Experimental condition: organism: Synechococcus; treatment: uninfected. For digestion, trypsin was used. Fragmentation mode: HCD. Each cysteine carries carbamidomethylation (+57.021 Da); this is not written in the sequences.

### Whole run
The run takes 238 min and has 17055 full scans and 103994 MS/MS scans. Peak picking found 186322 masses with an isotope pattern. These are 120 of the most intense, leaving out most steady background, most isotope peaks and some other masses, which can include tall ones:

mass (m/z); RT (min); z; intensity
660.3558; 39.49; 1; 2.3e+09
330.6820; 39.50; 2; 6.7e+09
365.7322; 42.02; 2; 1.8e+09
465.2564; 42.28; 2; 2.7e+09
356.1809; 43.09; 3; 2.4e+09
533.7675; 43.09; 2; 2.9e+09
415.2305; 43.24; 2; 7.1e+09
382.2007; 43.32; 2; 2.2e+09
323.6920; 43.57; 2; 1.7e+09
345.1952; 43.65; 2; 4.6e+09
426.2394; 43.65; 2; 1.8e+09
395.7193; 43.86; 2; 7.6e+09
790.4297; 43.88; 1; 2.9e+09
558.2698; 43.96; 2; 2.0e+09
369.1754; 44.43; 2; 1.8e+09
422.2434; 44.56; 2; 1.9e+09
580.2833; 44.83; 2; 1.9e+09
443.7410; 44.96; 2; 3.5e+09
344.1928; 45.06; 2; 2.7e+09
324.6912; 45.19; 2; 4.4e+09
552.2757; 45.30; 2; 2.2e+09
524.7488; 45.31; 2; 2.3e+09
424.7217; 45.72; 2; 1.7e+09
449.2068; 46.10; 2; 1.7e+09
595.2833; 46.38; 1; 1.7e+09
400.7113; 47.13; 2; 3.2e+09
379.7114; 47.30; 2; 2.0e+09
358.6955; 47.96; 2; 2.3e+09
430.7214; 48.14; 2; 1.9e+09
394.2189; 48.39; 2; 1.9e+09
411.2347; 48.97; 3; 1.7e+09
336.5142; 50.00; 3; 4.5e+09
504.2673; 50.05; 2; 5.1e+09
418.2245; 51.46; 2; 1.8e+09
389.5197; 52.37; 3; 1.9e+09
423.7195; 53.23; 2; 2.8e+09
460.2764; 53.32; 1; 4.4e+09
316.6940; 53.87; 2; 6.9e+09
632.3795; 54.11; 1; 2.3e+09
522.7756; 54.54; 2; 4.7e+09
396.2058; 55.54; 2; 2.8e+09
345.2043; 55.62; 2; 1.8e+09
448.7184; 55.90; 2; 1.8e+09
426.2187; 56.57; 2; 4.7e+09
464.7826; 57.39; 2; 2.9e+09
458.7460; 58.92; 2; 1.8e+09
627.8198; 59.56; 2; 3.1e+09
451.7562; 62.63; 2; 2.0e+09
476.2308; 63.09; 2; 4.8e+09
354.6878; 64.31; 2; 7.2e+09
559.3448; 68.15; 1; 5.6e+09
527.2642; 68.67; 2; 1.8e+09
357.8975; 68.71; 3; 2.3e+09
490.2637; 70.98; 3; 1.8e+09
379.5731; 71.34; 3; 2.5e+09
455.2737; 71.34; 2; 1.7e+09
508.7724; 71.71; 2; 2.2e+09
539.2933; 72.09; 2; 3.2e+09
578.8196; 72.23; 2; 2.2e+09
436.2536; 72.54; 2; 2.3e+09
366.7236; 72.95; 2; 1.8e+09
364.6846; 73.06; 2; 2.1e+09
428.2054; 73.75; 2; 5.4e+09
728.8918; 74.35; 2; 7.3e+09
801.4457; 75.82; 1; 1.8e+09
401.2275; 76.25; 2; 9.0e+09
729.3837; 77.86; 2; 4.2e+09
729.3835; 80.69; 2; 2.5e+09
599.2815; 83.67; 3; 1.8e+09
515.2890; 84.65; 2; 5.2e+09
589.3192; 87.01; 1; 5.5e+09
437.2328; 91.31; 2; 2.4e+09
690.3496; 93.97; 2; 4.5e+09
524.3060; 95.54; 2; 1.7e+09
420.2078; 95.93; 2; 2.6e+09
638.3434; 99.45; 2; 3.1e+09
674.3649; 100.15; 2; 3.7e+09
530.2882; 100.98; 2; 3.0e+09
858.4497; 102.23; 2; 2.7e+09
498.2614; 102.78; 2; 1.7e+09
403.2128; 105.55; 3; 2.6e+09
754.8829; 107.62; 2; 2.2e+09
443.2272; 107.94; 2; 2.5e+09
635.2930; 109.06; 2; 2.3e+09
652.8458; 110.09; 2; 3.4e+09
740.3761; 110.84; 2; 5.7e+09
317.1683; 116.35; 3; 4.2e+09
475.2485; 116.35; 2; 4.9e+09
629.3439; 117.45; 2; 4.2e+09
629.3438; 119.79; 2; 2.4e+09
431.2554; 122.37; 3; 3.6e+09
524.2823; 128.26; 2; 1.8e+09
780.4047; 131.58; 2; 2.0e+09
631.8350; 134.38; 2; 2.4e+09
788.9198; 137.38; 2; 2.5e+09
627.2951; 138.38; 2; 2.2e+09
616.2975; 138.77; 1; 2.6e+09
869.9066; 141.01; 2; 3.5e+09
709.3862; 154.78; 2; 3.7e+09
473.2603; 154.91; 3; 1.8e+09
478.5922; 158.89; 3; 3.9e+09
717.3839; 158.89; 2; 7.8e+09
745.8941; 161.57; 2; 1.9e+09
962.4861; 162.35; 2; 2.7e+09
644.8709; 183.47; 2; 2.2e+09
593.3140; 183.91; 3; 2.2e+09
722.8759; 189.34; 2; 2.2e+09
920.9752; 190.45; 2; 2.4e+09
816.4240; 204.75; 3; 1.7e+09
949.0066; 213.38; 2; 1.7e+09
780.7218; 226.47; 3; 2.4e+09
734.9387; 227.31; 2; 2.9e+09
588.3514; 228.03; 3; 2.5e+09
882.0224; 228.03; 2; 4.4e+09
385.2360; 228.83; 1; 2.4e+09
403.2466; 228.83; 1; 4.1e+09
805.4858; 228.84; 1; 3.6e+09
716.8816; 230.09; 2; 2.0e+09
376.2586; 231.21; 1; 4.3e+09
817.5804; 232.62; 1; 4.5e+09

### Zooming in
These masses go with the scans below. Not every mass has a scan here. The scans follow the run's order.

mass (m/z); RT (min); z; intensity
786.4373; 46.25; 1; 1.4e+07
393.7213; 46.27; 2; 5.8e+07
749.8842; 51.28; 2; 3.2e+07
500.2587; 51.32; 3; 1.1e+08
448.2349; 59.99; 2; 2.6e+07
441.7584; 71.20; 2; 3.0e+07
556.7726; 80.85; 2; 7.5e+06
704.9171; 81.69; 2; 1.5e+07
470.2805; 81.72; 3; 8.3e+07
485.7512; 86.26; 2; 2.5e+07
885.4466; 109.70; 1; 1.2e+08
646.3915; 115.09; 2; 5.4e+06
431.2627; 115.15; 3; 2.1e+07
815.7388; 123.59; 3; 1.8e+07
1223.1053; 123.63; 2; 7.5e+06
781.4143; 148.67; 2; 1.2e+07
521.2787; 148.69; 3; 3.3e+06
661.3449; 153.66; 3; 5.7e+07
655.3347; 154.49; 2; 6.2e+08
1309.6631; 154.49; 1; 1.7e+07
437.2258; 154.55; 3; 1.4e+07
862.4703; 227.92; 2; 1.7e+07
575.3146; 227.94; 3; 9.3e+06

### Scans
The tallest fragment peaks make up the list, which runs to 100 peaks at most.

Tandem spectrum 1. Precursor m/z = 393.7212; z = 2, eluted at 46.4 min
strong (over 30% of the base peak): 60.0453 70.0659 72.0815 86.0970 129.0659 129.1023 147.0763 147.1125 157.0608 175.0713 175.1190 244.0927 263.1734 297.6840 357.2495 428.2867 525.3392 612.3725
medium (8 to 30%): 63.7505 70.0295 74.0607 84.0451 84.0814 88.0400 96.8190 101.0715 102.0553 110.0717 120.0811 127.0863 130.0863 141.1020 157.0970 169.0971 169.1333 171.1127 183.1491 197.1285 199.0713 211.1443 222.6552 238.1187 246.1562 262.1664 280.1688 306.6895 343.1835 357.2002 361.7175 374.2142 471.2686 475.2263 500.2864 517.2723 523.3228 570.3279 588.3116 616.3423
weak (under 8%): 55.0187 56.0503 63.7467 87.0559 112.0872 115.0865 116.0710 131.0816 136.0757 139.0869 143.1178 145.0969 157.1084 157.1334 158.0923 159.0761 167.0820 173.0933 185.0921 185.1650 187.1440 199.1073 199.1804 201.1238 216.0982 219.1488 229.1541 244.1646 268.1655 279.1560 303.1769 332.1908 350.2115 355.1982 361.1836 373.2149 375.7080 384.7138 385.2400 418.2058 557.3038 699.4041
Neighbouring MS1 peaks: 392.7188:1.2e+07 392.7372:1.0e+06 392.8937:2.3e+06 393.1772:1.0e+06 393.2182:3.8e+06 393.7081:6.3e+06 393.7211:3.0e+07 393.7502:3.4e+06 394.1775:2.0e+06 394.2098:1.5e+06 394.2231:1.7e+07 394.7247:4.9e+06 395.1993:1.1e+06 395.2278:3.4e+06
Proposed peptide: SSSPAPLK [0.99]
Matched peaks: 60.0453 is a1, 70.0659 is immonium P, 84.0814 is immonium K-NH3, 86.0970 is immonium L/I, 129.1023 is y1-H2O, 130.0863 is y1-NH3, 141.1020 is int PA-CO, 147.0763 is a2, 147.1125 is y1, 157.0608 is b2-H2O, 157.0970 is int SP-CO, 167.0820 is int SP-H2O, 169.0971 is int PA, 175.0713 is b2, 183.1491 is int PL-CO, 185.0921 is int SP, 211.1443 is int PL, 244.0927 is b3-H2O, 263.1734 is y5^2+, 297.6840 is y6-H2O^2+, 306.6895 is y6^2+, 357.2495 is y3, 384.7138 is precursor-H2O^2+, 428.2867 is y4, 525.3392 is y5, 612.3725 is y6, 699.4041 is y7

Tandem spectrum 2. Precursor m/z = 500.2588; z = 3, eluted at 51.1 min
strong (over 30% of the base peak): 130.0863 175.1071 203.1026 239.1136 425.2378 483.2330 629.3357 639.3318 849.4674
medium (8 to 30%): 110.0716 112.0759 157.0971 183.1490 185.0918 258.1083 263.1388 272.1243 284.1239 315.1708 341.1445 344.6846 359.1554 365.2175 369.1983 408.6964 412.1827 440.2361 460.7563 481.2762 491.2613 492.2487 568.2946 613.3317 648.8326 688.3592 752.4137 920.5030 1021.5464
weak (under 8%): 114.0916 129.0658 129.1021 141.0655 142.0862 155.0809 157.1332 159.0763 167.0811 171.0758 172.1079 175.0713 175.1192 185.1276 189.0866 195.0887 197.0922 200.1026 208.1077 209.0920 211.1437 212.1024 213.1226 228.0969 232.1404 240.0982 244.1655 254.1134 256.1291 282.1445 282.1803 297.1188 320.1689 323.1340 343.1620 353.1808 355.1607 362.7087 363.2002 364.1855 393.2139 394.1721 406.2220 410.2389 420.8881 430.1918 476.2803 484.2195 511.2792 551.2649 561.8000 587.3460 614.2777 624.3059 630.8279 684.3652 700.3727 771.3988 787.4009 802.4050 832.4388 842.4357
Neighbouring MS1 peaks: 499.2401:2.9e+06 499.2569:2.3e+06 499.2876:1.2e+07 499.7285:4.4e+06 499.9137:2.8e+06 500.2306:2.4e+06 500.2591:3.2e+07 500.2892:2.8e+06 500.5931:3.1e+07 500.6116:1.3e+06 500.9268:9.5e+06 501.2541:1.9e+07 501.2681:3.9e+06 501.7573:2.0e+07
Proposed peptide: TTSSTTAPIAQAHGR [0.99]
Matched peaks: 110.0716 is immonium H, 157.1332 is int IA-CO, 171.0758 is int TS-H2O, 175.0713 is int SS, 175.1071 is a2, 175.1192 is y1, 183.1490 is int PI-CO, 185.0918 is b2-H2O, 185.1276 is int IA, 189.0866 is int TS, 195.0887 is int HG, 203.1026 is b2, 211.1437 is int PI, 232.1404 is y2, 272.1243 is b3-H2O, 282.1803 is int API, 320.1689 is y6^2+, 359.1554 is b4-H2O, 369.1983 is y3, 410.2389 is int PIAQ, 425.2378 is y8^2+, 440.2361 is y4, 460.7563 is y9^2+, 481.2762 is int PIAQA, 511.2792 is y10^2+, 551.2649 is y5-NH3, 561.8000 is y11^2+, 568.2946 is y5, 639.3318 is y6, 648.8326 is y13^2+, 752.4137 is y7, 832.4388 is y8-NH3, 849.4674 is y8, 920.5030 is y9, 1021.5464 is y10
Probable co-eluting peptide: QANPDLTSR (2+, m/z 501.25): 200.1026 is b2, 363.2002 is y3, 476.2803 is y4, 688.3592 is y6, 802.4050 is y7

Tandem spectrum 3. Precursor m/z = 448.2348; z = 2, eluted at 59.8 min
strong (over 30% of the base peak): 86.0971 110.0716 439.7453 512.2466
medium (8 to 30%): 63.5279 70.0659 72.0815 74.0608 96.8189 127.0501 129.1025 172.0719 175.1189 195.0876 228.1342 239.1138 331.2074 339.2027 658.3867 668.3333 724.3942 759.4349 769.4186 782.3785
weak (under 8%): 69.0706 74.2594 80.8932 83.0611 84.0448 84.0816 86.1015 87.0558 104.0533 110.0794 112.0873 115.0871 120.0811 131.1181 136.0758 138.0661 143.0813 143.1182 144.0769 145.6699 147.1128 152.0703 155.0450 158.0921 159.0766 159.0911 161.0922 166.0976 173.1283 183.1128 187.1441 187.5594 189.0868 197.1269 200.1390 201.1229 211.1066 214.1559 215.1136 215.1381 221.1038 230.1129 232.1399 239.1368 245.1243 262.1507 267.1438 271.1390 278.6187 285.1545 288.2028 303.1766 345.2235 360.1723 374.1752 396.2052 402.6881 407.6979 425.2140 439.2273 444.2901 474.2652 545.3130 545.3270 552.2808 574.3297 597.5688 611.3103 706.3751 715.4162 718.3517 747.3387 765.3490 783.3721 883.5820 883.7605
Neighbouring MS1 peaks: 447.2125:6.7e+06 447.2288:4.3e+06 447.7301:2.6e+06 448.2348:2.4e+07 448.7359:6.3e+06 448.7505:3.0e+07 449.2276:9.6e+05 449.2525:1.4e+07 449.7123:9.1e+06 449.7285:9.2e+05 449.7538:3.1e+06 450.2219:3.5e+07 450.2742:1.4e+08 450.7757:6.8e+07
Proposed peptide: INGVSYSR [0.99]
Matched peaks: 72.0815 is immonium V, 86.0971 is immonium L/I, 87.0558 is immonium N, 112.0873 is immonium R-NH3, 136.0758 is immonium Y, 158.0921 is y1-NH3, 175.1189 is y1, 200.1390 is a2, 211.1066 is b2-NH3, 228.1342 is b2, 245.1243 is y2-NH3, 262.1507 is y2, 267.1438 is b3-H2O, 271.1390 is int NGV, 285.1545 is b3, 425.2140 is y3, 439.2273 is precursor-H2O^2+, 512.2466 is y4, 611.3103 is y5, 668.3333 is y6, 765.3490 is y7-NH3, 782.3785 is y7
Probable co-eluting peptide: HTLAEIGR (2+, m/z 448.75): 232.1399 is y2, 239.1138 is b2, 345.2235 is y3, 474.2652 is y4, 552.2808 is b5, 658.3867 is y6, 759.4349 is y7

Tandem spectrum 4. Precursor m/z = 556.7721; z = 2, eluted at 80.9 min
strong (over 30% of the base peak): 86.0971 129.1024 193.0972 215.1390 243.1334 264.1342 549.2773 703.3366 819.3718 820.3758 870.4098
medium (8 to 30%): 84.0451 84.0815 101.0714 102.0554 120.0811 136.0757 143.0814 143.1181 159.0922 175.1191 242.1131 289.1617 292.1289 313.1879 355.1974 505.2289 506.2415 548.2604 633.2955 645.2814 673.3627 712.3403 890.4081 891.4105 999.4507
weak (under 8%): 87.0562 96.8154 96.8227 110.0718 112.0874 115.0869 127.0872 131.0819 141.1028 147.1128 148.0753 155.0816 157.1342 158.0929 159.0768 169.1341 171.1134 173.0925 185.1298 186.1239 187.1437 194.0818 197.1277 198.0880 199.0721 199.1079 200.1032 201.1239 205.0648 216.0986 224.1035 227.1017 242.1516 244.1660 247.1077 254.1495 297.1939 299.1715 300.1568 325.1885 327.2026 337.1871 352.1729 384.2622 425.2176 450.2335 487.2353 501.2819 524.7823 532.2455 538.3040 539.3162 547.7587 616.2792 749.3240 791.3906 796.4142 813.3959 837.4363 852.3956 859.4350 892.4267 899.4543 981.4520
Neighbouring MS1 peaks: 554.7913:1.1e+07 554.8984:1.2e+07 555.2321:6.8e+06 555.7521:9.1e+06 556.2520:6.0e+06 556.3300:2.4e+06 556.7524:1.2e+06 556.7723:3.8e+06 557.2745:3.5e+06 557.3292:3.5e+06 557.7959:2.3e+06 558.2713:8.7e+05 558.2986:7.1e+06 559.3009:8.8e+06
Proposed peptide: LEGTYPNYR [0.99]
Matched peaks: 84.0451 is immonium E-H2O, 86.0971 is immonium L/I, 87.0562 is immonium N, 102.0554 is immonium E, 112.0874 is immonium R-NH3, 136.0757 is immonium Y, 158.0929 is y1-NH3, 175.1191 is y1, 215.1390 is a2, 243.1334 is b2, 300.1568 is b3, 532.2455 is y4-NH3, 548.2604 is precursor-NH3^2+, 549.2773 is y4, 712.3403 is y5, 813.3959 is y6, 852.3956 is y7-H2O, 870.4098 is y7, 999.4507 is y8

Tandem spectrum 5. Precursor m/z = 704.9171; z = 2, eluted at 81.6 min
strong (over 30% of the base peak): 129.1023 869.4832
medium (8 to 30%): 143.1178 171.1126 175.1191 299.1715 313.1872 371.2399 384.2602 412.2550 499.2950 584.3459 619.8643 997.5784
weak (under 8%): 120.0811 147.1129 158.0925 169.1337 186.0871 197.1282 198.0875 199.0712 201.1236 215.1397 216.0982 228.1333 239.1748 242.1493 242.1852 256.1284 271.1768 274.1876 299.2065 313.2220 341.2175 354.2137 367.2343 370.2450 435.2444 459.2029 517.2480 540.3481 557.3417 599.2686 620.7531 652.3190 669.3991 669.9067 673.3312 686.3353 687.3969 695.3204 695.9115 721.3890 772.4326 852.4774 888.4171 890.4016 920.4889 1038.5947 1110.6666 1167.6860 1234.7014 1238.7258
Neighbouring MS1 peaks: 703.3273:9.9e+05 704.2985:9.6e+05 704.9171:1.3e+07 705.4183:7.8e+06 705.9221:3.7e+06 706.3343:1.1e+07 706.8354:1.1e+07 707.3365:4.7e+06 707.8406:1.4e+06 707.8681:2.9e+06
Proposed peptide: AVAGLKPSQSVPVR [0.99]
Matched peaks: 143.1178 is a2, 158.0925 is y1-NH3, 169.1337 is int VP-CO, 171.1126 is b2, 175.1191 is y1, 197.1282 is int VP, 198.0875 is int SQ-H2O, 216.0982 is int SQ, 228.1333 is int VAG, 242.1493 is b3, 242.1852 is int LK, 271.1768 is a4, 274.1876 is y2, 299.1715 is b4, 299.2065 is int GLK, 313.1872 is int KPS, 341.2175 is int VAGL, 354.2137 is y3-NH3, 370.2450 is int AGLK, 371.2399 is y3, 384.2602 is a5, 412.2550 is b5, 435.2444 is y8^2+, 499.2950 is y9^2+, 540.3481 is b6, 557.3417 is y5, 584.3459 is y11^2+, 619.8643 is y12^2+, 669.3991 is y13^2+, 669.9067 is y13^2+ isotope, 695.9115 is precursor-H2O^2+, 772.4326 is y7, 869.4832 is y8, 997.5784 is y9, 1038.5947 is b11, 1110.6666 is y10, 1167.6860 is y11, 1238.7258 is y12

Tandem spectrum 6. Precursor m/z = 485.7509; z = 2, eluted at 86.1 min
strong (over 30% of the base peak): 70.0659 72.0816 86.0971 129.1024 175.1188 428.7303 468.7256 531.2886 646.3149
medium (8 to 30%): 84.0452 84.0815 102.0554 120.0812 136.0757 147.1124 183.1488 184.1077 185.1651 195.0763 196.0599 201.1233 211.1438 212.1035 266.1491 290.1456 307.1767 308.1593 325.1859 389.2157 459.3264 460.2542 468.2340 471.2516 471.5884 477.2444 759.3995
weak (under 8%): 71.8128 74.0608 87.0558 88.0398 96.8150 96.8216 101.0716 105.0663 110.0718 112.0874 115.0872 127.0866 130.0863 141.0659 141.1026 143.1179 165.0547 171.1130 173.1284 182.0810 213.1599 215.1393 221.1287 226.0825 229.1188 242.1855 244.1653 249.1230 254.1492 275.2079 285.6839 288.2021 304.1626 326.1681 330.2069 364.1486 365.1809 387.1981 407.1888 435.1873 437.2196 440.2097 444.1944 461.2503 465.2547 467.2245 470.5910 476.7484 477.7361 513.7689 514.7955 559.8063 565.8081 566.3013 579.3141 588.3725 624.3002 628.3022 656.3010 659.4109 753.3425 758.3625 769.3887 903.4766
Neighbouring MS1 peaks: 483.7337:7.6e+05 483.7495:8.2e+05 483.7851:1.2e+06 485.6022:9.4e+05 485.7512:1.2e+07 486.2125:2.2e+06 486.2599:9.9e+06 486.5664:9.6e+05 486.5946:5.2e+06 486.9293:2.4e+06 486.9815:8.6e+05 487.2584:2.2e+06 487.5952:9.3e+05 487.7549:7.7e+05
Proposed peptide: NPLDAAVDR [0.99]
Matched peaks: 70.0659 is immonium P, 72.0816 is immonium V, 86.0971 is immonium L/I, 87.0558 is a1, 88.0398 is immonium D, 112.0874 is immonium R-NH3, 143.1179 is int AV-CO, 171.1130 is int AV, 175.1188 is y1, 183.1488 is int PL-CO, 184.1077 is a2, 195.0763 is b2-NH3, 201.1233 is int LD-CO, 211.1438 is int PL, 212.1035 is b2, 229.1188 is int LD, 266.1491 is y5^2+, 290.1456 is y2, 307.1767 is b3-H2O, 308.1593 is b3-NH3, 325.1859 is b3, 326.1681 is int PLD, 389.2157 is y3, 428.7303 is y8^2+, 440.2097 is b4, 460.2542 is y4, 476.7484 is precursor-H2O^2+, 477.2444 is precursor-NH3^2+, 531.2886 is y5, 628.3022 is y6-H2O, 646.3149 is y6, 759.3995 is y7

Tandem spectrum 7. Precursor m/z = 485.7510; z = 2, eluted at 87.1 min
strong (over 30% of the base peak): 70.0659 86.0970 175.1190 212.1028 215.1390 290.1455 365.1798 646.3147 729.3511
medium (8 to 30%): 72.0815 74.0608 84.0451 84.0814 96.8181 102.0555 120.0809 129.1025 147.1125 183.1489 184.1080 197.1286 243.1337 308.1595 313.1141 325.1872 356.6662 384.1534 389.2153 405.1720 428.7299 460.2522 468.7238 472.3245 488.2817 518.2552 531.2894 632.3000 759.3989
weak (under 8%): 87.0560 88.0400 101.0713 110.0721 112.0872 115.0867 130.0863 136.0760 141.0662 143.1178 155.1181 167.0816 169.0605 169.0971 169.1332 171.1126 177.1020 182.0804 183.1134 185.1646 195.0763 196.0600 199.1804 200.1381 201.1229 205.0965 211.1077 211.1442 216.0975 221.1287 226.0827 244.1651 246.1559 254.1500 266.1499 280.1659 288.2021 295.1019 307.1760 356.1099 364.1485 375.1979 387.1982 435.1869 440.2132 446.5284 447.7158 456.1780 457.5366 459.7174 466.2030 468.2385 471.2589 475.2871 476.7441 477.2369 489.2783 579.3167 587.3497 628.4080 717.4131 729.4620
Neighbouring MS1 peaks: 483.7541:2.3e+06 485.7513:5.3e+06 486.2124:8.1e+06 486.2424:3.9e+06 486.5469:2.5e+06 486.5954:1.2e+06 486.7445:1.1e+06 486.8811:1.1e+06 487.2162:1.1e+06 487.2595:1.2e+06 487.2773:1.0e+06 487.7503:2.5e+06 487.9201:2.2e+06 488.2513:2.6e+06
Same precursor as scan 6. Recurring here: that scan's y2, y3, y4, y5, y5^2+, y6, y7 and y8^2+.
Proposed peptide: NPLDAAVDR [0.99]
Matched peaks: 70.0659 is immonium P, 72.0815 is immonium V, 86.0970 is immonium L/I, 87.0560 is a1, 88.0400 is immonium D, 112.0872 is immonium R-NH3, 143.1178 is int AV-CO, 171.1126 is int AV, 175.1190 is y1, 183.1489 is int PL-CO, 184.1080 is a2, 195.0763 is b2-NH3, 211.1442 is int PL, 212.1028 is b2, 266.1499 is y5^2+, 290.1455 is y2, 307.1760 is b3-H2O, 308.1595 is b3-NH3, 325.1872 is b3, 389.2153 is y3, 428.7299 is y8^2+, 440.2132 is b4, 460.2522 is y4, 476.7441 is precursor-H2O^2+, 477.2369 is precursor-NH3^2+, 531.2894 is y5, 646.3147 is y6, 759.3989 is y7

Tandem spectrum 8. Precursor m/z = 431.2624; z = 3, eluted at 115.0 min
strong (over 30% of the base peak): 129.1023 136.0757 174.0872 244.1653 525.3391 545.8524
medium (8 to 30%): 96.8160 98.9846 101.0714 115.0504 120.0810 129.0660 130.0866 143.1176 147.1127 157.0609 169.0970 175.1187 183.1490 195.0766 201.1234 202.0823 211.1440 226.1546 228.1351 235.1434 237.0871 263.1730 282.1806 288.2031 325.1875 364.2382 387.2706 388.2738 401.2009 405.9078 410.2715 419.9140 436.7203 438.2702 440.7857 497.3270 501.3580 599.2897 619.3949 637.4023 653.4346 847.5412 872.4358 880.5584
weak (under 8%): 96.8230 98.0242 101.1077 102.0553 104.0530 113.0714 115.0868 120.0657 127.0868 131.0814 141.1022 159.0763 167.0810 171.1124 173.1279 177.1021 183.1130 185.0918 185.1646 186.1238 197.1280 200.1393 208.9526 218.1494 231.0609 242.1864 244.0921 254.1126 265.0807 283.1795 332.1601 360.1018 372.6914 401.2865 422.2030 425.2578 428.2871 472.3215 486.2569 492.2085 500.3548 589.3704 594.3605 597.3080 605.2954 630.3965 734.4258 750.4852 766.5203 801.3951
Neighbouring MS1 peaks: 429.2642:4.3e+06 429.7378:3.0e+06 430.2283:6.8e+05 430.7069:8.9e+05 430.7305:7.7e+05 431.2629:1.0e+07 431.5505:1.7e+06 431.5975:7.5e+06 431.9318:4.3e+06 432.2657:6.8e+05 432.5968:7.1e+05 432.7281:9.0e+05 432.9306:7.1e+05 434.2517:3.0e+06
Proposed peptide: NSPLNLKPAIPK [0.99]
Matched peaks: 101.1077 is immonium K, 129.1023 is y1-H2O, 130.0866 is y1-NH3, 147.1127 is y1, 174.0872 is a2, 202.0823 is b2, 226.1546 is y2-H2O, 244.1653 is y2, 263.1730 is y5^2+, 282.1806 is int PAI, 325.1875 is int PLN, 364.2382 is y10^3+, 425.2578 is precursor-H2O^3+, 428.2871 is y4, 438.2702 is int PLNL, 440.7857 is y8^2+, 497.3270 is y9^2+, 525.3391 is y5, 545.8524 is y10^2+, 589.3704 is y11^2+, 653.4346 is y6, 766.5203 is y7, 880.5584 is y8

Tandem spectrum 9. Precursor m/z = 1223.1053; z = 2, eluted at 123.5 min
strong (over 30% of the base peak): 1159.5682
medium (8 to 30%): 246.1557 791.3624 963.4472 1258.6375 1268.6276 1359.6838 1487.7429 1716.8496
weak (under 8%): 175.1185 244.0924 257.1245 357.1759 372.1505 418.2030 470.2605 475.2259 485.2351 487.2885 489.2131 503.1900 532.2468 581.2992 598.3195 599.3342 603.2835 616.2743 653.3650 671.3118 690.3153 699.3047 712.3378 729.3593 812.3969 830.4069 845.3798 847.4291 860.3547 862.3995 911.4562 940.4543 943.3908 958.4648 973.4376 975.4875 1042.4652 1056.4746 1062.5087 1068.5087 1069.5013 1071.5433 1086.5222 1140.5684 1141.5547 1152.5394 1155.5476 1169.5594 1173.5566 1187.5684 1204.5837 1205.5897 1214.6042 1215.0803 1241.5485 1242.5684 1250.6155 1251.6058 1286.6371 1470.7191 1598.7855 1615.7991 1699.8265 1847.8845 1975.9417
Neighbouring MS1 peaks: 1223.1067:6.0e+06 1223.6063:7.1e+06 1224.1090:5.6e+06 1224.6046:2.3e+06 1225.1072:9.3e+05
Proposed peptide: ILDQQMTQQTVPVTATSAGGGDAR [0.99]
Matched peaks: 175.1185 is y1, 244.0924 is int DQ, 246.1557 is y2, 257.1245 is int QQ, 357.1759 is int LDQ, 372.1505 is int DQQ, 418.2030 is y4, 470.2605 is b4, 475.2259 is y5, 485.2351 is int LDQQ, 489.2131 is int QQMT, 503.1900 is int DQQM, 532.2468 is y6, 598.3195 is b5, 603.2835 is y7, 690.3153 is y8, 712.3378 is b6-NH3, 729.3593 is b6, 791.3624 is y9, 812.3969 is b7-H2O, 830.4069 is b7, 845.3798 is y10-NH3, 862.3995 is y10, 940.4543 is b8-H2O, 958.4648 is b8, 963.4472 is y11, 1062.5087 is y12, 1068.5087 is b9-H2O, 1069.5013 is b9-NH3, 1086.5222 is b9, 1141.5547 is y13-H2O, 1159.5682 is y13, 1169.5594 is b10-H2O, 1187.5684 is b10, 1258.6375 is y14, 1268.6276 is b11-H2O, 1286.6371 is b11, 1359.6838 is y15, 1470.7191 is y16-NH3, 1487.7429 is y16, 1598.7855 is y17-NH3, 1615.7991 is y17, 1699.8265 is y18-NH3, 1716.8496 is y18, 1847.8845 is y19, 1975.9417 is y20

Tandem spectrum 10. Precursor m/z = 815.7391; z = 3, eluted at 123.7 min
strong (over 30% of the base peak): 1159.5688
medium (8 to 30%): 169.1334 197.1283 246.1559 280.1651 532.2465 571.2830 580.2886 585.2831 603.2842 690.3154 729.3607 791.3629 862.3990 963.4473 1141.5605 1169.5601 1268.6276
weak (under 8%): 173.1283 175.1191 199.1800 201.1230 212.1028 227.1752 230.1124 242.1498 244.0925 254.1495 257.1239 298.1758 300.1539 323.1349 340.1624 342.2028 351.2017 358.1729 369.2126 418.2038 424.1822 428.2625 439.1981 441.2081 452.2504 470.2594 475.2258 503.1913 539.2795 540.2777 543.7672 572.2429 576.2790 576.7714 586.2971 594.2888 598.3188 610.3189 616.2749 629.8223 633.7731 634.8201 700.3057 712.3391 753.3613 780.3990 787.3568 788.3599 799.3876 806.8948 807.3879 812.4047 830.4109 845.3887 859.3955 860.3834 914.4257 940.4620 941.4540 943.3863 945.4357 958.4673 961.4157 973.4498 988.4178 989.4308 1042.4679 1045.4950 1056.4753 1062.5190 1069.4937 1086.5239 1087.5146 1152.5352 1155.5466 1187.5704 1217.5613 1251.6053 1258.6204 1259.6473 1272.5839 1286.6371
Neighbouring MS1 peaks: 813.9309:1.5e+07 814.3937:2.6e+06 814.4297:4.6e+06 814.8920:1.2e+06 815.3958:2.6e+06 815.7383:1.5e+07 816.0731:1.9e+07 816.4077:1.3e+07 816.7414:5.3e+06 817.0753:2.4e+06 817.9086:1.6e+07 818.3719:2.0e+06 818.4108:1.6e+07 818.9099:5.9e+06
Same neutral mass as scan 9, at another charge and at about the same time. Shared peaks include scan 9's y6, y7, y8, y9, y10, y11, y12 and y13.
Proposed peptide: ILDQQMTQQTVPVTATSAGGGDAR [0.99]
Matched peaks: 169.1334 is int VP-CO, 173.1283 is int TV-CO, 175.1191 is y1, 197.1283 is int VP, 199.1800 is a2, 201.1230 is int TV, 212.1028 is int TQ-H2O, 227.1752 is b2, 230.1124 is int TQ, 244.0925 is int DQ, 246.1559 is y2, 257.1239 is int QQ, 280.1651 is int TVP-H2O, 298.1758 is int TVP, 340.1624 is int TQQ-H2O, 342.2028 is b3, 358.1729 is int TQQ, 369.2126 is int PVTA, 418.2038 is y4, 452.2504 is b4-H2O, 470.2594 is b4, 475.2258 is y5, 503.1913 is int DQQM, 532.2465 is y6, 571.2830 is y13-H2O^2+, 580.2886 is y13^2+, 598.3188 is b5, 603.2842 is y7, 629.8223 is y14^2+, 690.3154 is y8, 712.3391 is b6-NH3, 729.3607 is b6, 791.3629 is y9, 830.4109 is b7, 862.3990 is y10, 940.4620 is b8-H2O, 945.4357 is y11-H2O, 958.4673 is b8, 963.4473 is y11, 1045.4950 is y12-NH3, 1062.5190 is y12, 1069.4937 is b9-NH3, 1086.5239 is b9, 1141.5605 is y13-H2O, 1159.5688 is y13, 1169.5601 is b10-H2O, 1187.5704 is b10, 1268.6276 is b11-H2O, 1286.6371 is b11

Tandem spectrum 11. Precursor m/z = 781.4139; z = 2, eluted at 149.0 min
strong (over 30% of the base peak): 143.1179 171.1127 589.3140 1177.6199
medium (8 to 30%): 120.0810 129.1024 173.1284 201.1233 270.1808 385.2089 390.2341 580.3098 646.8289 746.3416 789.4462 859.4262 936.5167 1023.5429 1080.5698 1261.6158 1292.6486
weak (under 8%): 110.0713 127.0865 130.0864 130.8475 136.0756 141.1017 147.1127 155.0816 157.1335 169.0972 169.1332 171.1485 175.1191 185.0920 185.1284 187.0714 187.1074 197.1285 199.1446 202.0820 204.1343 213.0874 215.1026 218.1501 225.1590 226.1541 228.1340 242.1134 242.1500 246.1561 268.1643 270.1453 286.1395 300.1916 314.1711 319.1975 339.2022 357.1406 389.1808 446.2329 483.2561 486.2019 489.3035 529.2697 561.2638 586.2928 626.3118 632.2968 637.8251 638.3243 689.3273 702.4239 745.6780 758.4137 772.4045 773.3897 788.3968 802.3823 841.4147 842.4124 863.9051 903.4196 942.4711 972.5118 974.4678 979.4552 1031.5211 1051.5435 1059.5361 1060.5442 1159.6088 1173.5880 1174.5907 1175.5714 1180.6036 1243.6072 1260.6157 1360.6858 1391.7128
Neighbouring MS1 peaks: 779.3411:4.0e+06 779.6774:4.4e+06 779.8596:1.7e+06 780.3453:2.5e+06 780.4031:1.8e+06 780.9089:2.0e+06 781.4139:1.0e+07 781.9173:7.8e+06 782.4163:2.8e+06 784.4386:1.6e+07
Proposed peptide: AVVDPGSFSNVVATAK [0.99]
Matched peaks: 120.0810 is immonium F, 127.0865 is int PG-CO, 129.1024 is y1-H2O, 130.0864 is y1-NH3, 143.1179 is a2, 147.1127 is y1, 155.0816 is int PG, 171.1127 is b2, 171.1485 is int VV-CO, 185.0920 is int DP-CO, 187.1074 is int VD-CO, 199.1446 is int VV, 201.1233 is y2-NH3, 202.0820 is int SN, 213.0874 is int DP, 215.1026 is int VD, 218.1501 is y2, 242.1134 is int PGS, 270.1808 is b3, 314.1711 is int VVD, 319.1975 is y3, 357.1406 is int DPGS, 385.2089 is b4, 389.1808 is int PGSF, 390.2341 is y4, 489.3035 is y5, 580.3098 is y12-H2O^2+, 589.3140 is y12^2+, 626.3118 is b7, 637.8251 is y13-H2O^2+, 638.3243 is y13-H2O^2+ isotope, 646.8289 is y13^2+, 772.4045 is precursor-H2O^2+, 773.3897 is b8, 789.4462 is y8, 842.4124 is b9-H2O, 936.5167 is y9, 1023.5429 is y10, 1080.5698 is y11, 1159.6088 is y12-H2O, 1177.6199 is y12, 1292.6486 is y13, 1391.7128 is y14

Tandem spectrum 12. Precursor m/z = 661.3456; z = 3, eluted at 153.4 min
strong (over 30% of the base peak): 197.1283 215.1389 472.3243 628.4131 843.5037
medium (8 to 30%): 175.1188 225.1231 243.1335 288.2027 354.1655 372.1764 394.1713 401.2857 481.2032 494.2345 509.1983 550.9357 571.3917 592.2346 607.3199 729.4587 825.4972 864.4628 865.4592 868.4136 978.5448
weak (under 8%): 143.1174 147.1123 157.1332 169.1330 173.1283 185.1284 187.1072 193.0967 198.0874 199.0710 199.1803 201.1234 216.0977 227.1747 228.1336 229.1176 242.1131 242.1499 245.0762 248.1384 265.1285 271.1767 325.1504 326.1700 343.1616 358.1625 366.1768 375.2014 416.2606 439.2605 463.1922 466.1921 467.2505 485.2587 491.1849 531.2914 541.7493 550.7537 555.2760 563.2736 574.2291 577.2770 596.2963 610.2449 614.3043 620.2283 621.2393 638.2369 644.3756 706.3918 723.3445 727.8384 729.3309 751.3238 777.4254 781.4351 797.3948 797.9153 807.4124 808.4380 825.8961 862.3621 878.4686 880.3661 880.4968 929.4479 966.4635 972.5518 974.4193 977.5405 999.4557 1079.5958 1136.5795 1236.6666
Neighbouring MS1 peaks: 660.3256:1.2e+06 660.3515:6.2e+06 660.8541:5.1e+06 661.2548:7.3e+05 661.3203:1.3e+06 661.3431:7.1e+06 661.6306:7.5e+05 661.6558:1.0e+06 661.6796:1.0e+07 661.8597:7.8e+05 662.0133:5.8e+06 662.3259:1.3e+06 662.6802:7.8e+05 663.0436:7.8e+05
Proposed peptide: no reliable match

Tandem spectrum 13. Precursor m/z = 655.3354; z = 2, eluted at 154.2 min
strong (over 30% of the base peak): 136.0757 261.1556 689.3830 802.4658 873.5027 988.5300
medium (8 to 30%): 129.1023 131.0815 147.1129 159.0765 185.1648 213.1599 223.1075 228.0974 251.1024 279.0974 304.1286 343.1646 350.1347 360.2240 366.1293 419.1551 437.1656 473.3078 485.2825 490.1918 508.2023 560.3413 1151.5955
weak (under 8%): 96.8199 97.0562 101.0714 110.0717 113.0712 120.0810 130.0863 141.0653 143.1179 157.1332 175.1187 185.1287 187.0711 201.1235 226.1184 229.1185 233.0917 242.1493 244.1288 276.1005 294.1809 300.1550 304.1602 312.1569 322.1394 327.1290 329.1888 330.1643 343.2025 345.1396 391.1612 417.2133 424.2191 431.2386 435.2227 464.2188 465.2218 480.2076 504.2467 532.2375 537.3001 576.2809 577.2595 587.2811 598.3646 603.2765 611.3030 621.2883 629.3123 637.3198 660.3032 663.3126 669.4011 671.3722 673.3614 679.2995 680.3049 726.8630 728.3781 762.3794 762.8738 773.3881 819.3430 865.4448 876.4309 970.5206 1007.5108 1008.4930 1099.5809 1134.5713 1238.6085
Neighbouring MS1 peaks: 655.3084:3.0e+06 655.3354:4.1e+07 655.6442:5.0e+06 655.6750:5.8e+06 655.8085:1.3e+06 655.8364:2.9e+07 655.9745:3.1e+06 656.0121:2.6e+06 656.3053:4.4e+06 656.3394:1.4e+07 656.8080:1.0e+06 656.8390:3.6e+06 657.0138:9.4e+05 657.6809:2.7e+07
Proposed peptide: ASYDAIESLVNK [0.99]
Matched peaks: 129.1023 is y1-H2O, 130.0863 is y1-NH3, 131.0815 is a2, 136.0757 is immonium Y, 141.0653 is b2-H2O, 147.1129 is y1, 157.1332 is int AI-CO, 159.0765 is b2, 185.1287 is int AI, 185.1648 is int LV-CO, 187.0711 is int DA, 201.1235 is int SL, 213.1599 is int LV, 223.1075 is int SY-CO, 233.0917 is int SY-H2O, 244.1288 is y2-NH3, 251.1024 is int SY, 261.1556 is y2, 279.0974 is int YD, 300.1550 is int DAI, 304.1286 is b3-H2O, 312.1569 is int IES-H2O, 322.1394 is b3, 330.1643 is int IES, 350.1347 is int YDA, 360.2240 is y3, 366.1293 is int SYD, 419.1551 is b4-H2O, 437.1656 is b4, 473.3078 is y4, 480.2076 is a5, 490.1918 is b5-H2O, 508.2023 is b5, 560.3413 is y5, 603.2765 is b6-H2O, 611.3030 is y11-NH3^2+, 621.2883 is b6, 671.3722 is y6-H2O, 689.3830 is y6, 802.4658 is y7, 873.5027 is y8, 970.5206 is y9-H2O, 988.5300 is y9, 1134.5713 is y10-NH3, 1151.5955 is y10

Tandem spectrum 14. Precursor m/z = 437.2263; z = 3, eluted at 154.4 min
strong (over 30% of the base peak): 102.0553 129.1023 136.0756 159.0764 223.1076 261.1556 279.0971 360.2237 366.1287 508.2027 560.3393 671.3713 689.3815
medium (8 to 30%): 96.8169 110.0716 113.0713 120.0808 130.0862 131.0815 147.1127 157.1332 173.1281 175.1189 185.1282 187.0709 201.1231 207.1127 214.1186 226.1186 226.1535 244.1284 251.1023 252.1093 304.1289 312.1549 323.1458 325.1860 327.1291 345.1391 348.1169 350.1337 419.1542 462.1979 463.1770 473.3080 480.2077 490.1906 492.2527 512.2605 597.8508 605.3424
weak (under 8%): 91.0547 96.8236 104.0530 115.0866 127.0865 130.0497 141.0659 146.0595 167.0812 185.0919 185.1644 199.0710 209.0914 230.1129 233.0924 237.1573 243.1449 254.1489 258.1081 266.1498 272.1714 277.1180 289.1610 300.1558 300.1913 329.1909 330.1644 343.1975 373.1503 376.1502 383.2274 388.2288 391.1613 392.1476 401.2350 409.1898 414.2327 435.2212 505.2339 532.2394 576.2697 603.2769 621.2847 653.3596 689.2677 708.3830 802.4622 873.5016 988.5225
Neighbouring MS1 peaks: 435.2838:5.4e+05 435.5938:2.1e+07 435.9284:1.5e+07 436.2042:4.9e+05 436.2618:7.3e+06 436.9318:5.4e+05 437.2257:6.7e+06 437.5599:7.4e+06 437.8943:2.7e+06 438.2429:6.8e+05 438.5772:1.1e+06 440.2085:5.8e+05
The same neutral mass as scan 13, in a different charge state and at about the same time. The peaks in common include that scan's y2, y3, y4, y5, y6, y7, y8 and y9.
Proposed peptide: ASYDAIESLVNK [0.99]
Matched peaks: 102.0553 is immonium E, 129.1023 is y1-H2O, 130.0862 is y1-NH3, 131.0815 is y2^2+, 136.0756 is immonium Y, 141.0659 is b2-H2O, 147.1127 is y1, 157.1332 is int AI-CO, 159.0764 is b2, 173.1281 is int SL-CO, 185.1282 is int AI, 187.0709 is int DA, 201.1231 is int SL, 214.1186 is int VN, 223.1076 is int SY-CO, 233.0924 is int SY-H2O, 237.1573 is y4^2+, 243.1449 is y2-H2O, 244.1284 is y2-NH3, 251.1023 is int SY, 261.1556 is y2, 279.0971 is int YD, 300.1558 is int DAI, 300.1913 is int SLV, 304.1289 is b3-H2O, 312.1549 is int IES-H2O, 330.1644 is int IES, 343.1975 is y3-NH3, 348.1169 is int SYD-H2O, 350.1337 is int YDA, 360.2237 is y3, 366.1287 is int SYD, 414.2327 is int SLVN, 419.1542 is b4-H2O, 473.3080 is y4, 480.2077 is a5, 490.1906 is b5-H2O, 508.2027 is b5, 560.3393 is y5, 603.2769 is b6-H2O, 621.2847 is b6, 671.3713 is y6-H2O, 689.3815 is y6, 802.4622 is y7, 873.5016 is y8, 988.5225 is y9

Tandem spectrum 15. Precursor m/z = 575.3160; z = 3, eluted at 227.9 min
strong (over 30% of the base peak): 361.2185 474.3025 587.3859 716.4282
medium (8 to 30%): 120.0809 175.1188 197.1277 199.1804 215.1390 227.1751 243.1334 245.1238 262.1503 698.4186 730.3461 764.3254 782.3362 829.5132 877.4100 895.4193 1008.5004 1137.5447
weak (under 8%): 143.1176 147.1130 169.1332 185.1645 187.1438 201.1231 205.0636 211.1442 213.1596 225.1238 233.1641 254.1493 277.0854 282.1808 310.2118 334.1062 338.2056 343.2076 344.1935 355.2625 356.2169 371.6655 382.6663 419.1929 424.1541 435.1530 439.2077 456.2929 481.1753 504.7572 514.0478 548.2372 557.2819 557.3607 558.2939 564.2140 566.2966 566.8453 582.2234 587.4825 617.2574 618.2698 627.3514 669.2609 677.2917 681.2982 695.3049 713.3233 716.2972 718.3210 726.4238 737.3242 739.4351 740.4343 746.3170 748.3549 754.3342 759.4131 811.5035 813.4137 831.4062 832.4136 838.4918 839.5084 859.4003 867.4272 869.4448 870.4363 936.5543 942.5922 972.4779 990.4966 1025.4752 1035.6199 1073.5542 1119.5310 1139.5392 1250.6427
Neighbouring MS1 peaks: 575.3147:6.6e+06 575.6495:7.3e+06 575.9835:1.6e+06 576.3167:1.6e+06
Proposed peptide: LTGM(+15.99)EFSLLELLVSR [0.99]
Matched peaks: 120.0809 is immonium F, 175.1188 is y1, 185.1645 is int LV-CO, 187.1438 is a2, 197.1277 is b2-H2O, 199.1804 is int LL-CO, 201.1231 is int SL, 205.0636 is int GM(+15.99), 213.1596 is int LV, 215.1390 is b2, 225.1238 is int LE-H2O, 227.1751 is int LL, 243.1334 is int LE, 245.1238 is y2-NH3, 254.1493 is b3-H2O, 262.1503 is y2, 277.0854 is int M(+15.99)E, 334.1062 is int GM(+15.99)E, 338.2056 is int LLE-H2O, 343.2076 is y3-H2O, 344.1935 is y3-NH3, 356.2169 is int LLE, 361.2185 is y3, 419.1929 is b4, 424.1541 is int M(+15.99)EF, 435.1530 is int TGM(+15.99)E, 456.2929 is y4-H2O, 474.3025 is y4, 481.1753 is int GM(+15.99)EF, 548.2372 is b5, 587.3859 is y5, 677.2917 is b6-H2O, 695.3049 is b6, 698.4186 is y6-H2O, 716.4282 is y6, 764.3254 is b7-H2O, 782.3362 is b7, 811.5035 is y7-H2O, 829.5132 is y7, 867.4272 is a8, 877.4100 is b8-H2O, 895.4193 is b8, 942.5922 is y8, 990.4966 is b9-H2O, 1008.5004 is b9, 1073.5542 is b10-CH4SO, 1119.5310 is b10-H2O, 1137.5447 is b10, 1250.6427 is b11

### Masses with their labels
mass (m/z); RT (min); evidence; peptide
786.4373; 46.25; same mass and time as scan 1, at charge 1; SSSPAPLK
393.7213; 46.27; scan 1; SSSPAPLK
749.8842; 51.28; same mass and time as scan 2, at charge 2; TTSSTTAPIAQAHGR
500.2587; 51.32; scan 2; TTSSTTAPIAQAHGR
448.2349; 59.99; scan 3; INGVSYSR
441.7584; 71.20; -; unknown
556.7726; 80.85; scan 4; LEGTYPNYR
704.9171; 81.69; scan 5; AVAGLKPSQSVPVR
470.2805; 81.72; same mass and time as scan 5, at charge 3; AVAGLKPSQSVPVR
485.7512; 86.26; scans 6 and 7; NPLDAAVDR
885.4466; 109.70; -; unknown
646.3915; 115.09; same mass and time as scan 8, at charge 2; NSPLNLKPAIPK
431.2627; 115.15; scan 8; NSPLNLKPAIPK
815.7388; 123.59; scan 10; ILDQQMTQQTVPVTATSAGGGDAR
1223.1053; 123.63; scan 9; ILDQQMTQQTVPVTATSAGGGDAR
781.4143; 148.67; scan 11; AVVDPGSFSNVVATAK
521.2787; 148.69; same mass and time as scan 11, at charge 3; AVVDPGSFSNVVATAK
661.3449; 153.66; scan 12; unknown
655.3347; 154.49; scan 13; ASYDAIESLVNK
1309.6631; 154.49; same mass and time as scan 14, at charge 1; ASYDAIESLVNK
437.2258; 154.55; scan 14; ASYDAIESLVNK
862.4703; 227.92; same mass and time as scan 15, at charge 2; LTGM(+15.99)EFSLLELLVSR
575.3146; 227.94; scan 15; LTGM(+15.99)EFSLLELLVSR